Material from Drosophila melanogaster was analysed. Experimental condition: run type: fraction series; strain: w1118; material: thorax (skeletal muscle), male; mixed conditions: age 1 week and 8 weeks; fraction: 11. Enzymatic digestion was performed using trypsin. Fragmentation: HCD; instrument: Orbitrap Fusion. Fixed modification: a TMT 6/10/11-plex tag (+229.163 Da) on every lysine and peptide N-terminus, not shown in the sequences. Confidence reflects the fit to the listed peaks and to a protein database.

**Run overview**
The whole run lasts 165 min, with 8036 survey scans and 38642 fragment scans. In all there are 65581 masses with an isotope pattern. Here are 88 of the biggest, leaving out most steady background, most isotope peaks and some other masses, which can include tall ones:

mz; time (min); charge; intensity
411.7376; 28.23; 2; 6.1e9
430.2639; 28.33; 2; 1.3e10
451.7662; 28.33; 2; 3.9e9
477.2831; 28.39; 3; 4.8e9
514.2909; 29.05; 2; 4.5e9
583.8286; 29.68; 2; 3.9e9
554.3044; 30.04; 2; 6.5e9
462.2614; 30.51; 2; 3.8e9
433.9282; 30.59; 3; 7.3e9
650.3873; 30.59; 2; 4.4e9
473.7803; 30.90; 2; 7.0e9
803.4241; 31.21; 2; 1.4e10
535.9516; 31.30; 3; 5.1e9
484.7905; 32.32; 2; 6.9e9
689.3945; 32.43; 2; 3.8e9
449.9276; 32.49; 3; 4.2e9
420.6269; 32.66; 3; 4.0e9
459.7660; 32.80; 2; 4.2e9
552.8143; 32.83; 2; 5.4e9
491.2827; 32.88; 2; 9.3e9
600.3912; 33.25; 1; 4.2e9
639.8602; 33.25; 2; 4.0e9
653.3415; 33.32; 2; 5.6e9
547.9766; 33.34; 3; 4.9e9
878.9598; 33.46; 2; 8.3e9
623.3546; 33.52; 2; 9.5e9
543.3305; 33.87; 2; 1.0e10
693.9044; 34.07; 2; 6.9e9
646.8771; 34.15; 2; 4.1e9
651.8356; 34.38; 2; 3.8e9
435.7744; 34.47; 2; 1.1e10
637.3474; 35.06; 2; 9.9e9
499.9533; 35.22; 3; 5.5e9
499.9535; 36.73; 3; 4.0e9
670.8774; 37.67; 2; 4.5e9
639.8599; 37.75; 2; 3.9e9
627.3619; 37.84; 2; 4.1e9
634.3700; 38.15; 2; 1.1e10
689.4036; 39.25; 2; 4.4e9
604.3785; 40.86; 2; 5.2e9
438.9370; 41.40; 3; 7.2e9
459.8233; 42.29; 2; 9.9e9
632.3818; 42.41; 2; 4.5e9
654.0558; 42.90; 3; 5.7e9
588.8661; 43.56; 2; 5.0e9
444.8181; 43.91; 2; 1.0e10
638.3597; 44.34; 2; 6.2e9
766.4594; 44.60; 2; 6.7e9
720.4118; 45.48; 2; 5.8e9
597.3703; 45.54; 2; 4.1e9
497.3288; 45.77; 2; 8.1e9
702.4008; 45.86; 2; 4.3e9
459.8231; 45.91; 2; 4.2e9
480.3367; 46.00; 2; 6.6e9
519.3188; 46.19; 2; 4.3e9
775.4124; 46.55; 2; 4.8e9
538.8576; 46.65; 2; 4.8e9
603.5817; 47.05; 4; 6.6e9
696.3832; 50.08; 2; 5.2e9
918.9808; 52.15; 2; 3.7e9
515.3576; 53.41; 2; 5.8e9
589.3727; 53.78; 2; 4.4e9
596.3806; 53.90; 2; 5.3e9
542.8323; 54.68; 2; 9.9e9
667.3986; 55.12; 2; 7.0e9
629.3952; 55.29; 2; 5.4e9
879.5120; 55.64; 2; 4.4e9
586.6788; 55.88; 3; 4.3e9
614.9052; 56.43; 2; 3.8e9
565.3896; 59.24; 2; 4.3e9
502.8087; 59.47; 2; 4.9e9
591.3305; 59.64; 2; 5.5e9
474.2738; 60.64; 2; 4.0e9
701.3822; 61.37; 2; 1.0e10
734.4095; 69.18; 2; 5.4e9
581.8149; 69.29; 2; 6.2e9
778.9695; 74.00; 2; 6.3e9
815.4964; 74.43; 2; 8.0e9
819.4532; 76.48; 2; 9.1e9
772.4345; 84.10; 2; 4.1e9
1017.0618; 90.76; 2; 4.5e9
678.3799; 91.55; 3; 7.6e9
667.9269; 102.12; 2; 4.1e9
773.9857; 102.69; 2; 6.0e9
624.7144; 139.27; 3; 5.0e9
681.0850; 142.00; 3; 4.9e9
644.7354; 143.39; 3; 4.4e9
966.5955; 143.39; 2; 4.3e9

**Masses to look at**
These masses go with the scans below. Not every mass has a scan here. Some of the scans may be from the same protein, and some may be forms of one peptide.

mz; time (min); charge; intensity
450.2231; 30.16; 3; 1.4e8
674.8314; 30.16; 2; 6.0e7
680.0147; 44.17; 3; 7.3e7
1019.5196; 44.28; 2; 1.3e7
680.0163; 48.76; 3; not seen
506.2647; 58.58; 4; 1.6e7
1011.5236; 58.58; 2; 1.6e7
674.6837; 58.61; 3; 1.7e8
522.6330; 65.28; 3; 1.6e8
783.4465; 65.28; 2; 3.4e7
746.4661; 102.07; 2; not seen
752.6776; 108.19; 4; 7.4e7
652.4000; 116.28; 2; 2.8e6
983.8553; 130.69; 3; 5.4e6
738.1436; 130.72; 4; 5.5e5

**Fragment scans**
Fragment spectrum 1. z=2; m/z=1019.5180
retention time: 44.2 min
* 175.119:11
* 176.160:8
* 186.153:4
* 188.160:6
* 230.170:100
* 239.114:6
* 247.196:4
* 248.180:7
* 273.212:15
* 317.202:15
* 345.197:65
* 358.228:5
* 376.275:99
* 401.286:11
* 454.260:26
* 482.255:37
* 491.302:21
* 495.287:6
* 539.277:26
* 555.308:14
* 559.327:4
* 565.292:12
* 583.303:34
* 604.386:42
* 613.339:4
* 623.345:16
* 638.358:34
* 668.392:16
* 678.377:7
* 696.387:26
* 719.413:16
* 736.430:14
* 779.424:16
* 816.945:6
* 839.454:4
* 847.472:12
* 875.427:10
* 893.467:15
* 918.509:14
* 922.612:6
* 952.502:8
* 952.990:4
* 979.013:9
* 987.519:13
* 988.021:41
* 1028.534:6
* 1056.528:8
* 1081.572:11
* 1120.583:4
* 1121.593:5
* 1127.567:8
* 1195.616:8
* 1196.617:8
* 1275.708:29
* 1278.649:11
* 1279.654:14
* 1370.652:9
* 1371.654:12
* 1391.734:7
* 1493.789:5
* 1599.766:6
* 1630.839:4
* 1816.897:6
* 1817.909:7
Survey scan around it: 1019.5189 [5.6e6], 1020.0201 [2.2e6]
Plausible peptides:
  DHTLM(ox)NYAQDIDK (99%)
Peak labels: y_1 = 376.275 | y_2 = 491.302 | y_3 = 604.386 | y_4 = 719.413 | y_5 = 847.472 | y_6 = 918.509 | y_7 = 1081.572 | y_8 = 1195.616 | b_1 = 345.197 | b_2 = 482.255 | b_3 = 583.303 | b_4 = 696.387 | y_9-CH4SO = 1278.649 | y_10-CH4SO = 1391.734 | b_3-H2O = 565.292 | b_4-H2O = 678.377 | b_5-CH4SO = 779.424 | b_6-CH4SO = 893.467 | b_7-CH4SO = 1056.528 | b_8-CH4SO = 1127.567 | b_10-CH4SO = 1370.652 | a_1 = 317.202 | a_2 = 454.260 | a_3 = 555.308 | a_4 = 668.392 | parent-CH4SO^2+ = 987.519 | internal-HT = 239.114 | cleaved tag = 230.170 | y_8 iso1 = 1196.617 | y_9-CH4SO iso1 = 1279.654 | b_10-CH4SO iso1 = 1371.654

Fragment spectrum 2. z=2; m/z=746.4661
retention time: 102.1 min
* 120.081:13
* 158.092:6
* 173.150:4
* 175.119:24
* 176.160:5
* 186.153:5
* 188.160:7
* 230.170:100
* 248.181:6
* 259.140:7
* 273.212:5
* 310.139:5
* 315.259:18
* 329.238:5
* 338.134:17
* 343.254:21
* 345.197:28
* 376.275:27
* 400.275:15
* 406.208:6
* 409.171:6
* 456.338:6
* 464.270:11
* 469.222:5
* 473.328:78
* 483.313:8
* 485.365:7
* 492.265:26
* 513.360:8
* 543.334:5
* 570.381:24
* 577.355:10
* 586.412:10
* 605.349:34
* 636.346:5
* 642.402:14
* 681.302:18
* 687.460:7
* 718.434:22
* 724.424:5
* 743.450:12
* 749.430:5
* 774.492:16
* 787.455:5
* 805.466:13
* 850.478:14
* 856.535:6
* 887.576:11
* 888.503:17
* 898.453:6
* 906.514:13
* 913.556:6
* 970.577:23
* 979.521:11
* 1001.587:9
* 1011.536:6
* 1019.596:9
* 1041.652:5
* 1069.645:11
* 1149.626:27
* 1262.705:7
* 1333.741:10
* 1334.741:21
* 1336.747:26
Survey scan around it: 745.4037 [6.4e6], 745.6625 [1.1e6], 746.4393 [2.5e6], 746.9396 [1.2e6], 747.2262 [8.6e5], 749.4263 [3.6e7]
Plausible peptides:
  DFLLSTLPK (99%)
Peak labels: y_1 = 376.275 | y_2 = 473.328 | y_3 = 586.412 | y_4 = 687.460 | y_5 = 774.492 | y_6 = 887.576 | b_1 = 345.197 | b_2 = 492.265 | b_3 = 605.349 | b_4 = 718.434 | b_5 = 805.466 | b_6 = 906.514 | b_7 = 1019.596 | b_5-H2O = 787.455 | b_6-H2O = 888.503 | b_7-H2O = 1001.587 | a_2 = 464.270 | a_3 = 577.355 | Imm-F = 120.081 | cleaved tag = 230.170

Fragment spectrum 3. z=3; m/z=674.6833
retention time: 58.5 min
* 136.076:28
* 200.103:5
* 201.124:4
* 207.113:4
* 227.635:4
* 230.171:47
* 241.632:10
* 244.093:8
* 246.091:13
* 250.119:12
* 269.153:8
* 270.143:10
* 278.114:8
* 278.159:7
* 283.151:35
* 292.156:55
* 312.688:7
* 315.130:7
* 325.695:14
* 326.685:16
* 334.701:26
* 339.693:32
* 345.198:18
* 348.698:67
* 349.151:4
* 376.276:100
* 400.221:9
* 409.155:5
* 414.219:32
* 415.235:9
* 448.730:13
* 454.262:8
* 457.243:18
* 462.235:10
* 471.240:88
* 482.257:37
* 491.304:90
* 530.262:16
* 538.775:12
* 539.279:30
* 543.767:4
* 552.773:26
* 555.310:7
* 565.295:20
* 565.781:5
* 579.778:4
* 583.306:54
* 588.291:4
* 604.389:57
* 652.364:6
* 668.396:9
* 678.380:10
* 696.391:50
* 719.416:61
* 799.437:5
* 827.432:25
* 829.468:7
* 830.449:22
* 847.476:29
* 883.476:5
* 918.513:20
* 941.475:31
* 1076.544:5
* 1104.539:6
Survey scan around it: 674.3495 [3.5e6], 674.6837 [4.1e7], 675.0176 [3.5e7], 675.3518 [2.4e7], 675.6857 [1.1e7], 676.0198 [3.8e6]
Relative to scan 1, this peptide measures about 15.99 Da lighter. Recurring here: scan 1's b_3, b_4, y_1, y_2, y_3, y_4, y_5 and y_6.
Plausible peptides:
  DHTLMNYAQDIDK (99%)
Peak labels: y_1 = 376.276 | y_2 = 491.304 | y_3 = 604.389 | y_4 = 719.416 | y_5 = 847.476 | y_6 = 918.513 | b_1 = 345.198 | b_2 = 482.257 | b_2^2+ = 241.632 | b_3 = 583.306 | b_3^2+ = 292.156 | b_4 = 696.391 | b_4^2+ = 348.698 | b_5 = 827.432 | b_5^2+ = 414.219 | b_6 = 941.475 | b_6^2+ = 471.240 | b_7 = 1104.539 | b_7^2+ = 552.773 | b_8^2+ = 588.291 | y_5-H2O = 829.468 | y_5-NH3 = 830.449 | y_5-H2O^2+ = 415.235 | b_3-H2O = 565.295 | b_3-H2O^2+ = 283.151 | b_4-H2O = 678.380 | b_4-H2O^2+ = 339.693 | b_6-H2O^2+ = 462.235 | b_7-H2O^2+ = 543.767 | b_8-NH3^2+ = 579.778 | a_2 = 454.262 | a_3 = 555.310 | a_4 = 668.396 | a_5 = 799.437 | a_7 = 1076.544 | internal-AQ = 200.103 | internal-QD = 244.093 | internal-MN = 246.091 | internal-NY-CO = 250.119 | internal-NY = 278.114 | internal-AQD = 315.130 | internal-NYA = 349.151 | internal-MNY = 409.155 | Imm-Y = 136.076 | cleaved tag = 230.171

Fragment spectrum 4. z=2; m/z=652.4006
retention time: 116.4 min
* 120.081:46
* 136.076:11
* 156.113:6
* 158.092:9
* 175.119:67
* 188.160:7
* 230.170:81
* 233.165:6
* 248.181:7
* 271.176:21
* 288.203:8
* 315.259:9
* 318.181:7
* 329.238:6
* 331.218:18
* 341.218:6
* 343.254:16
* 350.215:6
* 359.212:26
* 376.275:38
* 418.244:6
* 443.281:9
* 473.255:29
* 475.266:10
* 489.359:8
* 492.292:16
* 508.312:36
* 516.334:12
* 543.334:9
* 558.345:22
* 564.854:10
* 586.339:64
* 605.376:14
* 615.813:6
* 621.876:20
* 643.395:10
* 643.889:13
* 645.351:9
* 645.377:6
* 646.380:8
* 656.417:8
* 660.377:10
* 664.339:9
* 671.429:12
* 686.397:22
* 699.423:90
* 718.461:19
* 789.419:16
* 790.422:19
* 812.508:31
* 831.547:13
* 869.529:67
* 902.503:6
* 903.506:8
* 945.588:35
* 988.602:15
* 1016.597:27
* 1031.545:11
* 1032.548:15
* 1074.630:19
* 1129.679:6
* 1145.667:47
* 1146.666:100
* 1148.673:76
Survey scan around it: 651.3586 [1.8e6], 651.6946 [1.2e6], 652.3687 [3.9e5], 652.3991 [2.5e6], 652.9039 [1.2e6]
Plausible peptides:
  ENLLIGFLR (99%)
Peak labels: y_1 = 175.119 | y_2 = 288.203 | y_4 = 492.292 | y_5 = 605.376 | y_6 = 718.461 | y_7 = 831.547 | y_8 = 945.588 | b_1 = 359.212 | b_2 = 473.255 | b_3 = 586.339 | b_4 = 699.423 | b_5 = 812.508 | b_6 = 869.529 | b_7 = 1016.597 | b_8 = 1129.679 | y_1-NH3 = 158.092 | y_2-NH3 = 271.176 | y_3-NH3 = 418.244 | y_4-NH3 = 475.266 | a_1 = 331.218 | a_3 = 558.345 | a_4 = 671.429 | a_7 = 988.602 | parent-H2O^2+ = 643.395 | parent-NH3^2+ = 643.889 | internal-IGF = 318.181 | internal-NLL = 341.218 | Imm-F = 120.081 | cleaved tag = 230.170
Probable second peptide in the scan: TLTDELEVIEGM(ox)K [z=3] - y_1 = 376.275 | b_4 = 660.377 | b_5 = 789.419 | b_6 = 902.503 | b_7 = 1031.545

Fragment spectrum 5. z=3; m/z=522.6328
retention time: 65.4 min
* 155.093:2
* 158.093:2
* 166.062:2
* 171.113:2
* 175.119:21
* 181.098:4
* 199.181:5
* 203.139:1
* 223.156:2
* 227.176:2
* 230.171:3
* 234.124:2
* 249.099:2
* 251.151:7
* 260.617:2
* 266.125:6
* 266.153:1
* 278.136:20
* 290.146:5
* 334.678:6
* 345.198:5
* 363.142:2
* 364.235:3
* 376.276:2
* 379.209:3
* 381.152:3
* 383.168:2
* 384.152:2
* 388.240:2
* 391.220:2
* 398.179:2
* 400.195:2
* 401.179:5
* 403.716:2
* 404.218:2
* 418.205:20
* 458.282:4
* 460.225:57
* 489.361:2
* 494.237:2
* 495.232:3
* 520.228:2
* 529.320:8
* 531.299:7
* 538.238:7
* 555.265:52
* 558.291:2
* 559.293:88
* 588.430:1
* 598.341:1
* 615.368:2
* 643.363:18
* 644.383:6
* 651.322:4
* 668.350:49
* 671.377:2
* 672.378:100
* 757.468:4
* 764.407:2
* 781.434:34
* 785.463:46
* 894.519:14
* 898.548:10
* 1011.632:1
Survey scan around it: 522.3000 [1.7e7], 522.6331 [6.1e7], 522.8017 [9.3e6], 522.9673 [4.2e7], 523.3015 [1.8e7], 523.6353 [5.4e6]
Plausible peptides:
  DDVIIILHQDR (99%)
Peak labels: y_1 = 175.119 | y_2 = 290.146 | y_3 = 418.205 | y_4 = 555.265 | y_4^2+ = 278.136 | y_5 = 668.350 | y_5^2+ = 334.678 | y_6 = 781.434 | y_6^2+ = 391.220 | y_7 = 894.519 | b_1 = 345.198 | b_2 = 460.225 | b_3 = 559.293 | b_4 = 672.378 | b_5 = 785.463 | b_6 = 898.548 | b_7 = 1011.632 | y_1-NH3 = 158.093 | y_3-H2O = 400.195 | y_3-NH3 = 401.179 | y_4-NH3 = 538.238 | y_5-NH3 = 651.322 | y_6-NH3 = 764.407 | a_3 = 531.299 | a_4 = 644.383 | a_5 = 757.468 | internal-II-CO = 199.181 | internal-LH-CO = 223.156 | internal-II = 227.176 | internal-LH = 251.151 | internal-HQ = 266.125 | internal-ILH = 364.235 | internal-LHQ = 379.209 | internal-HQD = 381.152 | internal-LHQD = 494.237 | cleaved tag = 230.171

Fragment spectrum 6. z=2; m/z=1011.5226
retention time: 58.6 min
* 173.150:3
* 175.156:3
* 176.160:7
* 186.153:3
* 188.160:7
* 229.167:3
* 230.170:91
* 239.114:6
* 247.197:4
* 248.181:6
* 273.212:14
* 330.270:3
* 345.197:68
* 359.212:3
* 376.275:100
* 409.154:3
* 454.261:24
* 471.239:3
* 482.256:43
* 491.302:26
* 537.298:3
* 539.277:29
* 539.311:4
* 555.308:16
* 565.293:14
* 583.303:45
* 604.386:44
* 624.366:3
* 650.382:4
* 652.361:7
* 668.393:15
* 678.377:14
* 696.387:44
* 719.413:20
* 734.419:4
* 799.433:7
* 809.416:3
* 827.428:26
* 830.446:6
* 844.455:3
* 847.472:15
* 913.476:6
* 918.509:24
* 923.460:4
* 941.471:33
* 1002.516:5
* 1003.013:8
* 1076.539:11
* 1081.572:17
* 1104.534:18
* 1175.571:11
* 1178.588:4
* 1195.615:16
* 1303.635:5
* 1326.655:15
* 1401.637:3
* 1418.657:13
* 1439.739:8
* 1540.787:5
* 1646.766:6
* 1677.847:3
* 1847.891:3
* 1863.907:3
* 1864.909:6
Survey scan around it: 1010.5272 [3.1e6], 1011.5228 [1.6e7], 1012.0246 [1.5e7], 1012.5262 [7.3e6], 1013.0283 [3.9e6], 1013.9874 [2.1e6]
The same neutral mass as scan 3, at another charge and at about the same time. The peaks in common include scan 3's b_6^2+, b_7, y_1, y_2, y_3, y_4, y_5 and y_6.
Plausible peptides:
  DHTLMNYAQDIDK (99%)
Peak labels: y_1 = 376.275 | y_2 = 491.302 | y_3 = 604.386 | y_4 = 719.413 | y_5 = 847.472 | y_6 = 918.509 | y_7 = 1081.572 | y_8 = 1195.615 | y_9 = 1326.655 | y_10 = 1439.739 | y_11 = 1540.787 | y_12 = 1677.847 | b_1 = 345.197 | b_2 = 482.256 | b_3 = 583.303 | b_4 = 696.387 | b_5 = 827.428 | b_6 = 941.471 | b_6^2+ = 471.239 | b_7 = 1104.534 | b_8 = 1175.571 | b_9 = 1303.635 | b_10 = 1418.657 | b_12 = 1646.766 | y_5-NH3 = 830.446 | y_8-NH3 = 1178.588 | b_3-H2O = 565.293 | b_4-H2O = 678.377 | b_5-H2O = 809.416 | b_6-H2O = 923.460 | b_10-NH3 = 1401.637 | a_2 = 454.261 | a_3 = 555.308 | a_4 = 668.393 | a_5 = 799.433 | a_6 = 913.476 | a_7 = 1076.539 | parent-H2O^2+ = 1002.516 | parent-NH3^2+ = 1003.013 | internal-HT = 239.114 | internal-MNY = 409.154 | cleaved tag = 230.170

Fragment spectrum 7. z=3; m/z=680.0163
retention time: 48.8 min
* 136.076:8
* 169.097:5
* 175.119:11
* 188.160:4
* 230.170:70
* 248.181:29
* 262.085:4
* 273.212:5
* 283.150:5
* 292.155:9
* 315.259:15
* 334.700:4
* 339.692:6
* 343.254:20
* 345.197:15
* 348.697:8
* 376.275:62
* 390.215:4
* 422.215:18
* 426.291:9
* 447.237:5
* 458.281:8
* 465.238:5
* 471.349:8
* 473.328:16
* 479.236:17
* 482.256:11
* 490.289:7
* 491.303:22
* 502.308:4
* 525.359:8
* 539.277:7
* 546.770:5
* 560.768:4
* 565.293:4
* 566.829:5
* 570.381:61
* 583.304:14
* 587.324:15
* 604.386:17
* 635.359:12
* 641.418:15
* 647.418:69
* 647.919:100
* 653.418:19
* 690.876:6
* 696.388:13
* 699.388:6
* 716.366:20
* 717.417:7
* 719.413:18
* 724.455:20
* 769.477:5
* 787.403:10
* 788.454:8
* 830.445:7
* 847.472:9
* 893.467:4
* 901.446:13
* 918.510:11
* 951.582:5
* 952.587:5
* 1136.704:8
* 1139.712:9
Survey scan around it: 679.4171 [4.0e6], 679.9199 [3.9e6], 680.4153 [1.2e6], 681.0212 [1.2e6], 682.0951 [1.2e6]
The same neutral mass as scan 1, in a different charge state, but 5 min later. Shared peaks include scan 1's b_3, b_4, y_1, y_2, y_3, y_4, y_5 and y_6.
Plausible peptides:
  DHTLM(ox)NYAQDIDK (99%)
Peak labels: y_1 = 376.275 | y_2 = 491.303 | y_3 = 604.386 | y_4 = 719.413 | y_5 = 847.472 | y_6 = 918.510 | b_1 = 345.197 | b_2 = 482.256 | b_3 = 583.304 | b_3^2+ = 292.155 | b_4 = 696.388 | b_4^2+ = 348.697 | b_5^2+ = 422.215 | b_6^2+ = 479.236 | b_7^2+ = 560.768 | y_5-NH3 = 830.445 | b_3-H2O = 565.293 | b_3-H2O^2+ = 283.150 | b_4-H2O^2+ = 339.692 | b_6-CH4SO = 893.467 | Imm-Y = 136.076 | cleaved tag = 230.170
Probable second peptide in the scan: LM(ox)VQAPPK [z=2] - y_2 = 473.328 | b_2 = 490.289 | y_3 = 570.381 | y_4 = 641.418 | b_4 = 717.417 | y_5 = 769.477 | b_5 = 788.454

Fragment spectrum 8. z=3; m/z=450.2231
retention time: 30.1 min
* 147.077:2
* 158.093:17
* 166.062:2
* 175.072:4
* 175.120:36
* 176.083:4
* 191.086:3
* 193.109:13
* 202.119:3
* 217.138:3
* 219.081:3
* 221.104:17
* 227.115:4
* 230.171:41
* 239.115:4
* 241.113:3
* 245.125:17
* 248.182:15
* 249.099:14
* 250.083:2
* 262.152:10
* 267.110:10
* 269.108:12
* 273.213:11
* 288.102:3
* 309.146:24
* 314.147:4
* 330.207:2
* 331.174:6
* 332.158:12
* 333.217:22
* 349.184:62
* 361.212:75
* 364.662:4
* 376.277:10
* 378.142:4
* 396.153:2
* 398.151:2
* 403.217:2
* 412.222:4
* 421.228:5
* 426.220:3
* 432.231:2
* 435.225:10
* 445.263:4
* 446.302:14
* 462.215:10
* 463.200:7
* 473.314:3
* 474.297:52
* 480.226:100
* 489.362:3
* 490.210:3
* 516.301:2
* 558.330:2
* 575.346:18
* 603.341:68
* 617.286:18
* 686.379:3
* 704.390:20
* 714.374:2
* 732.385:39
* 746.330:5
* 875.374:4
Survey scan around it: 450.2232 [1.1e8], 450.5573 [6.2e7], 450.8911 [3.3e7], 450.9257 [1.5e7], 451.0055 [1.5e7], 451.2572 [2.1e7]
Plausible peptides:
  MIEEHMSSR (99%)
Peak labels: y_1 = 175.120 | y_2 = 262.152 | y_3 = 349.184 | y_4 = 480.226 | y_5 = 617.286 | y_5^2+ = 309.146 | y_6 = 746.330 | y_7 = 875.374 | b_1 = 361.212 | b_2 = 474.297 | b_3 = 603.341 | b_4 = 732.385 | b_5^2+ = 435.225 | y_1-NH3 = 158.093 | y_2-NH3 = 245.125 | y_3-H2O = 331.174 | y_3-NH3 = 332.158 | y_4-H2O = 462.215 | y_4-NH3 = 463.200 | y_6-H2O^2+ = 364.662 | b_4-H2O = 714.374 | b_5-H2O^2+ = 426.220 | a_1 = 333.217 | a_2 = 446.302 | a_3 = 575.346 | a_4 = 704.390 | internal-SS-CO = 147.077 | internal-SS = 175.072 | internal-MS-CO = 191.086 | internal-MS = 219.081 | internal-EH-CO = 239.115 | internal-HM-CO = 241.113 | internal-EH-H2O = 249.099 | internal-EH = 267.110 | internal-HM = 269.108 | internal-EEH-H2O = 378.142 | internal-EEH = 396.153 | internal-EHM = 398.151 | cleaved tag = 230.171

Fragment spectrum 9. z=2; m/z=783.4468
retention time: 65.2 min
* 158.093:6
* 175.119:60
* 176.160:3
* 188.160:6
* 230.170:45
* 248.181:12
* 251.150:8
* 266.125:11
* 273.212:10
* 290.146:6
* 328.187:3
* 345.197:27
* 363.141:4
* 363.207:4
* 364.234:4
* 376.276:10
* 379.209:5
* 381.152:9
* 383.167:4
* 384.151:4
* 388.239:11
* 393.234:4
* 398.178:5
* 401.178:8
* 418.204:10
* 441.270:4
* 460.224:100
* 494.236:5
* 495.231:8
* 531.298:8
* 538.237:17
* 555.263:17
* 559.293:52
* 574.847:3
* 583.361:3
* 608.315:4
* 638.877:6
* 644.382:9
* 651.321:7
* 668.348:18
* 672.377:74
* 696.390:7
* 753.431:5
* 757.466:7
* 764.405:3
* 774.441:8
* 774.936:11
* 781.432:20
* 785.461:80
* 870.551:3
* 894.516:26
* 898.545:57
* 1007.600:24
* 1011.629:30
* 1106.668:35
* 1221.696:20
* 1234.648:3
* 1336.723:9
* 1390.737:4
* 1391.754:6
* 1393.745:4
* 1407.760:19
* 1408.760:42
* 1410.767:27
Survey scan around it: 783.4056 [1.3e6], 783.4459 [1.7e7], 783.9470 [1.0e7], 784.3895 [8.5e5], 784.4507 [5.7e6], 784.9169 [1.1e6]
The same neutral mass as scan 5, at another charge and at about the same time. Recurring here: that scan's b_7, y_1, y_2, y_3, y_4, y_5, y_6 and y_7.
Plausible peptides:
  DDVIIILHQDR (99%)
Peak labels: y_1 = 175.119 | y_2 = 290.146 | y_3 = 418.204 | y_4 = 555.263 | y_5 = 668.348 | y_6 = 781.432 | y_7 = 894.516 | y_8 = 1007.600 | y_9 = 1106.668 | y_10 = 1221.696 | b_1 = 345.197 | b_2 = 460.224 | b_3 = 559.293 | b_4 = 672.377 | b_5 = 785.461 | b_6 = 898.545 | b_7 = 1011.629 | b_8^2+ = 574.847 | b_9^2+ = 638.877 | b_10^2+ = 696.390 | y_1-NH3 = 158.093 | y_3-NH3 = 401.178 | y_4-NH3 = 538.237 | y_5-NH3 = 651.321 | y_6-NH3 = 764.405 | a_3 = 531.298 | a_4 = 644.382 | a_5 = 757.466 | a_6 = 870.551 | parent-H2O^2+ = 774.441 | parent-NH3^2+ = 774.936 | internal-LH = 251.150 | internal-HQ = 266.125 | internal-DVI = 328.187 | internal-ILH = 364.234 | internal-LHQ = 379.209 | internal-HQD = 381.152 | internal-DVII = 441.270 | internal-LHQD = 494.236 | cleaved tag = 230.170

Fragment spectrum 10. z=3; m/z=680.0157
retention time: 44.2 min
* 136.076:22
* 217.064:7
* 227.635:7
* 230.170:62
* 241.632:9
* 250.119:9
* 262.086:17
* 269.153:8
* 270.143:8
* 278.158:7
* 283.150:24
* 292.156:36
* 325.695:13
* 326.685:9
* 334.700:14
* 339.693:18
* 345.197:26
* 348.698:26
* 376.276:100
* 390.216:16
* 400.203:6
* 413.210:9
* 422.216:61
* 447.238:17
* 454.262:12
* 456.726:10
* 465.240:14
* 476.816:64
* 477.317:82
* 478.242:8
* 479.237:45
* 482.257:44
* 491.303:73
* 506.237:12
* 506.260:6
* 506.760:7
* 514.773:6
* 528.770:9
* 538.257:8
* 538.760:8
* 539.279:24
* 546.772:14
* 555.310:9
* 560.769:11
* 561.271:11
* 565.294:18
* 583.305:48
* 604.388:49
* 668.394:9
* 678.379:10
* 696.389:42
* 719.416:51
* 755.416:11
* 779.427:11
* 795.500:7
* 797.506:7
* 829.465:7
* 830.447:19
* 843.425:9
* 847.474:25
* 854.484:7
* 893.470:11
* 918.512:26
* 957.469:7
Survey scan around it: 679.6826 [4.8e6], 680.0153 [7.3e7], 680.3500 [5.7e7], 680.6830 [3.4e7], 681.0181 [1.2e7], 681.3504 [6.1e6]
Same precursor as scan 7, but 5 min earlier. The peaks in common include scan 7's b_6^2+, b_7^2+, y_1, y_2, y_3, y_4, y_5 and y_6.
Plausible peptides:
  DHTLM(ox)NYAQDIDK (99%)
Peak labels: y_1 = 376.276 | y_2 = 491.303 | y_3 = 604.388 | y_4 = 719.416 | y_5 = 847.474 | y_6 = 918.512 | b_1 = 345.197 | b_2 = 482.257 | b_2^2+ = 241.632 | b_3 = 583.305 | b_3^2+ = 292.156 | b_4 = 696.389 | b_4^2+ = 348.698 | b_5 = 843.425 | b_5^2+ = 422.216 | b_6 = 957.469 | b_6^2+ = 479.237 | b_7^2+ = 560.769 | y_5-H2O = 829.465 | y_5-NH3 = 830.447 | b_3-H2O = 565.294 | b_3-H2O^2+ = 283.150 | b_4-H2O = 678.379 | b_4-H2O^2+ = 339.693 | b_5-CH4SO = 779.427 | b_5-H2O^2+ = 413.210 | b_6-CH4SO = 893.470 | a_2 = 454.262 | a_3 = 555.310 | a_4 = 668.394 | internal-M(ox)N = 262.086 | Imm-Y = 136.076 | cleaved tag = 230.170 | b_7^2+ iso1 = 561.271

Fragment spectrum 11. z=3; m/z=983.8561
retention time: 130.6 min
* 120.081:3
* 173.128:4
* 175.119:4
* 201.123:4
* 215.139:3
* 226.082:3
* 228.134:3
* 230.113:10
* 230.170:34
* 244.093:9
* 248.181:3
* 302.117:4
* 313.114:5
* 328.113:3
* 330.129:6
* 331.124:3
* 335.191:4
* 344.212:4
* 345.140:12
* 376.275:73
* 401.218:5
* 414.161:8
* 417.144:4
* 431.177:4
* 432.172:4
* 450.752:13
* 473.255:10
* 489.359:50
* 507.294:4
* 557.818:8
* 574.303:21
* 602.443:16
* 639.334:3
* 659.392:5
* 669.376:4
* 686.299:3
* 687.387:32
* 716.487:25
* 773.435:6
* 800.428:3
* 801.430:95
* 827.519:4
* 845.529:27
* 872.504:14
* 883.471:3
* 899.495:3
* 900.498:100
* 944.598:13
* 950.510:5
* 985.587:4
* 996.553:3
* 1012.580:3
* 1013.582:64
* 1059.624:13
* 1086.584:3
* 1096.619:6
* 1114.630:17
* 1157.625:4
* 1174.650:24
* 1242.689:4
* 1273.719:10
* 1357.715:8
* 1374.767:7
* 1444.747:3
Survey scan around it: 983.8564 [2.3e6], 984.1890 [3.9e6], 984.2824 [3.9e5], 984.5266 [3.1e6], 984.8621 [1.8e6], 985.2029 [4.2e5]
Plausible peptides:
  NETLNVITQDSMTVDDVENLLK (99%)
Peak labels: y_1 = 376.275 | y_2 = 489.359 | y_3 = 602.443 | y_4 = 716.487 | y_5 = 845.529 | y_6 = 944.598 | y_7 = 1059.624 | y_8 = 1174.650 | y_9 = 1273.719 | y_10 = 1374.767 | b_1 = 344.212 | b_2 = 473.255 | b_3 = 574.303 | b_4 = 687.387 | b_5 = 801.430 | b_6 = 900.498 | b_7 = 1013.582 | b_8 = 1114.630 | b_9 = 1242.689 | b_10 = 1357.715 | b_11 = 1444.747 | y_5-H2O = 827.519 | y_8-NH3 = 1157.625 | b_4-H2O = 669.376 | b_6-NH3 = 883.471 | b_7-NH3 = 996.553 | b_8-H2O = 1096.619 | a_4 = 659.392 | a_5 = 773.435 | a_6 = 872.504 | a_7 = 985.587 | internal-TV-CO = 173.128 | internal-TV = 201.123 | internal-TL = 215.139 | internal-LN = 228.134 | internal-TQ = 230.113 | internal-QD = 244.093 | internal-QDS-H2O = 313.114 | internal-VDD = 330.129 | internal-QDS = 331.124 | internal-TQD = 345.140 | internal-TVDD = 431.177 | internal-TQDS = 432.172 | cleaved tag = 230.170

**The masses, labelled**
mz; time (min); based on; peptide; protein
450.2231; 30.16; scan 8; MIEEHMSSR; dokb
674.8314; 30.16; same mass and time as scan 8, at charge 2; MIEEHMSSR; dokb
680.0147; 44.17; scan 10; DHTLM(ox)NYAQDIDK; RH25557p (Q8MSS4)
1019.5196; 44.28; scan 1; DHTLM(ox)NYAQDIDK; RH25557p (Q8MSS4)
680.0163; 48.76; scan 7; DHTLM(ox)NYAQDIDK; RH25557p (Q8MSS4)
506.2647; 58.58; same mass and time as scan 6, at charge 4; DHTLMNYAQDIDK; RH25557p (Q8MSS4)
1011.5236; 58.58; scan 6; DHTLMNYAQDIDK; RH25557p (Q8MSS4)
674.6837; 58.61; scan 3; DHTLMNYAQDIDK; RH25557p (Q8MSS4)
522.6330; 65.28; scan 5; DDVIIILHQDR; RH25557p (Q8MSS4)
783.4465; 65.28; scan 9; DDVIIILHQDR; RH25557p (Q8MSS4)
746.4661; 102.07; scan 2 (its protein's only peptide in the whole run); DFLLSTLPK; dbr (rests on one peptide)
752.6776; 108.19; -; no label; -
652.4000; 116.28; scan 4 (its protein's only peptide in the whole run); ENLLIGFLR; Vps51 (rests on one peptide)
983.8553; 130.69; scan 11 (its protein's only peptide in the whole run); NETLNVITQDSMTVDDVENLLK; Chloride channel protein (C9QP60) (rests on one peptide)
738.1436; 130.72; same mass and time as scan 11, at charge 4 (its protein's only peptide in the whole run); NETLNVITQDSMTVDDVENLLK; Chloride channel protein (C9QP60) (rests on one peptide)

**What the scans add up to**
- Scans 1, 3, 5, 6, 7, 9 and 10: 2 peptides of RH25557p (CG6972, Q8MSS4). These scans cover residues 115-125 and 127-139 of its 295 residues.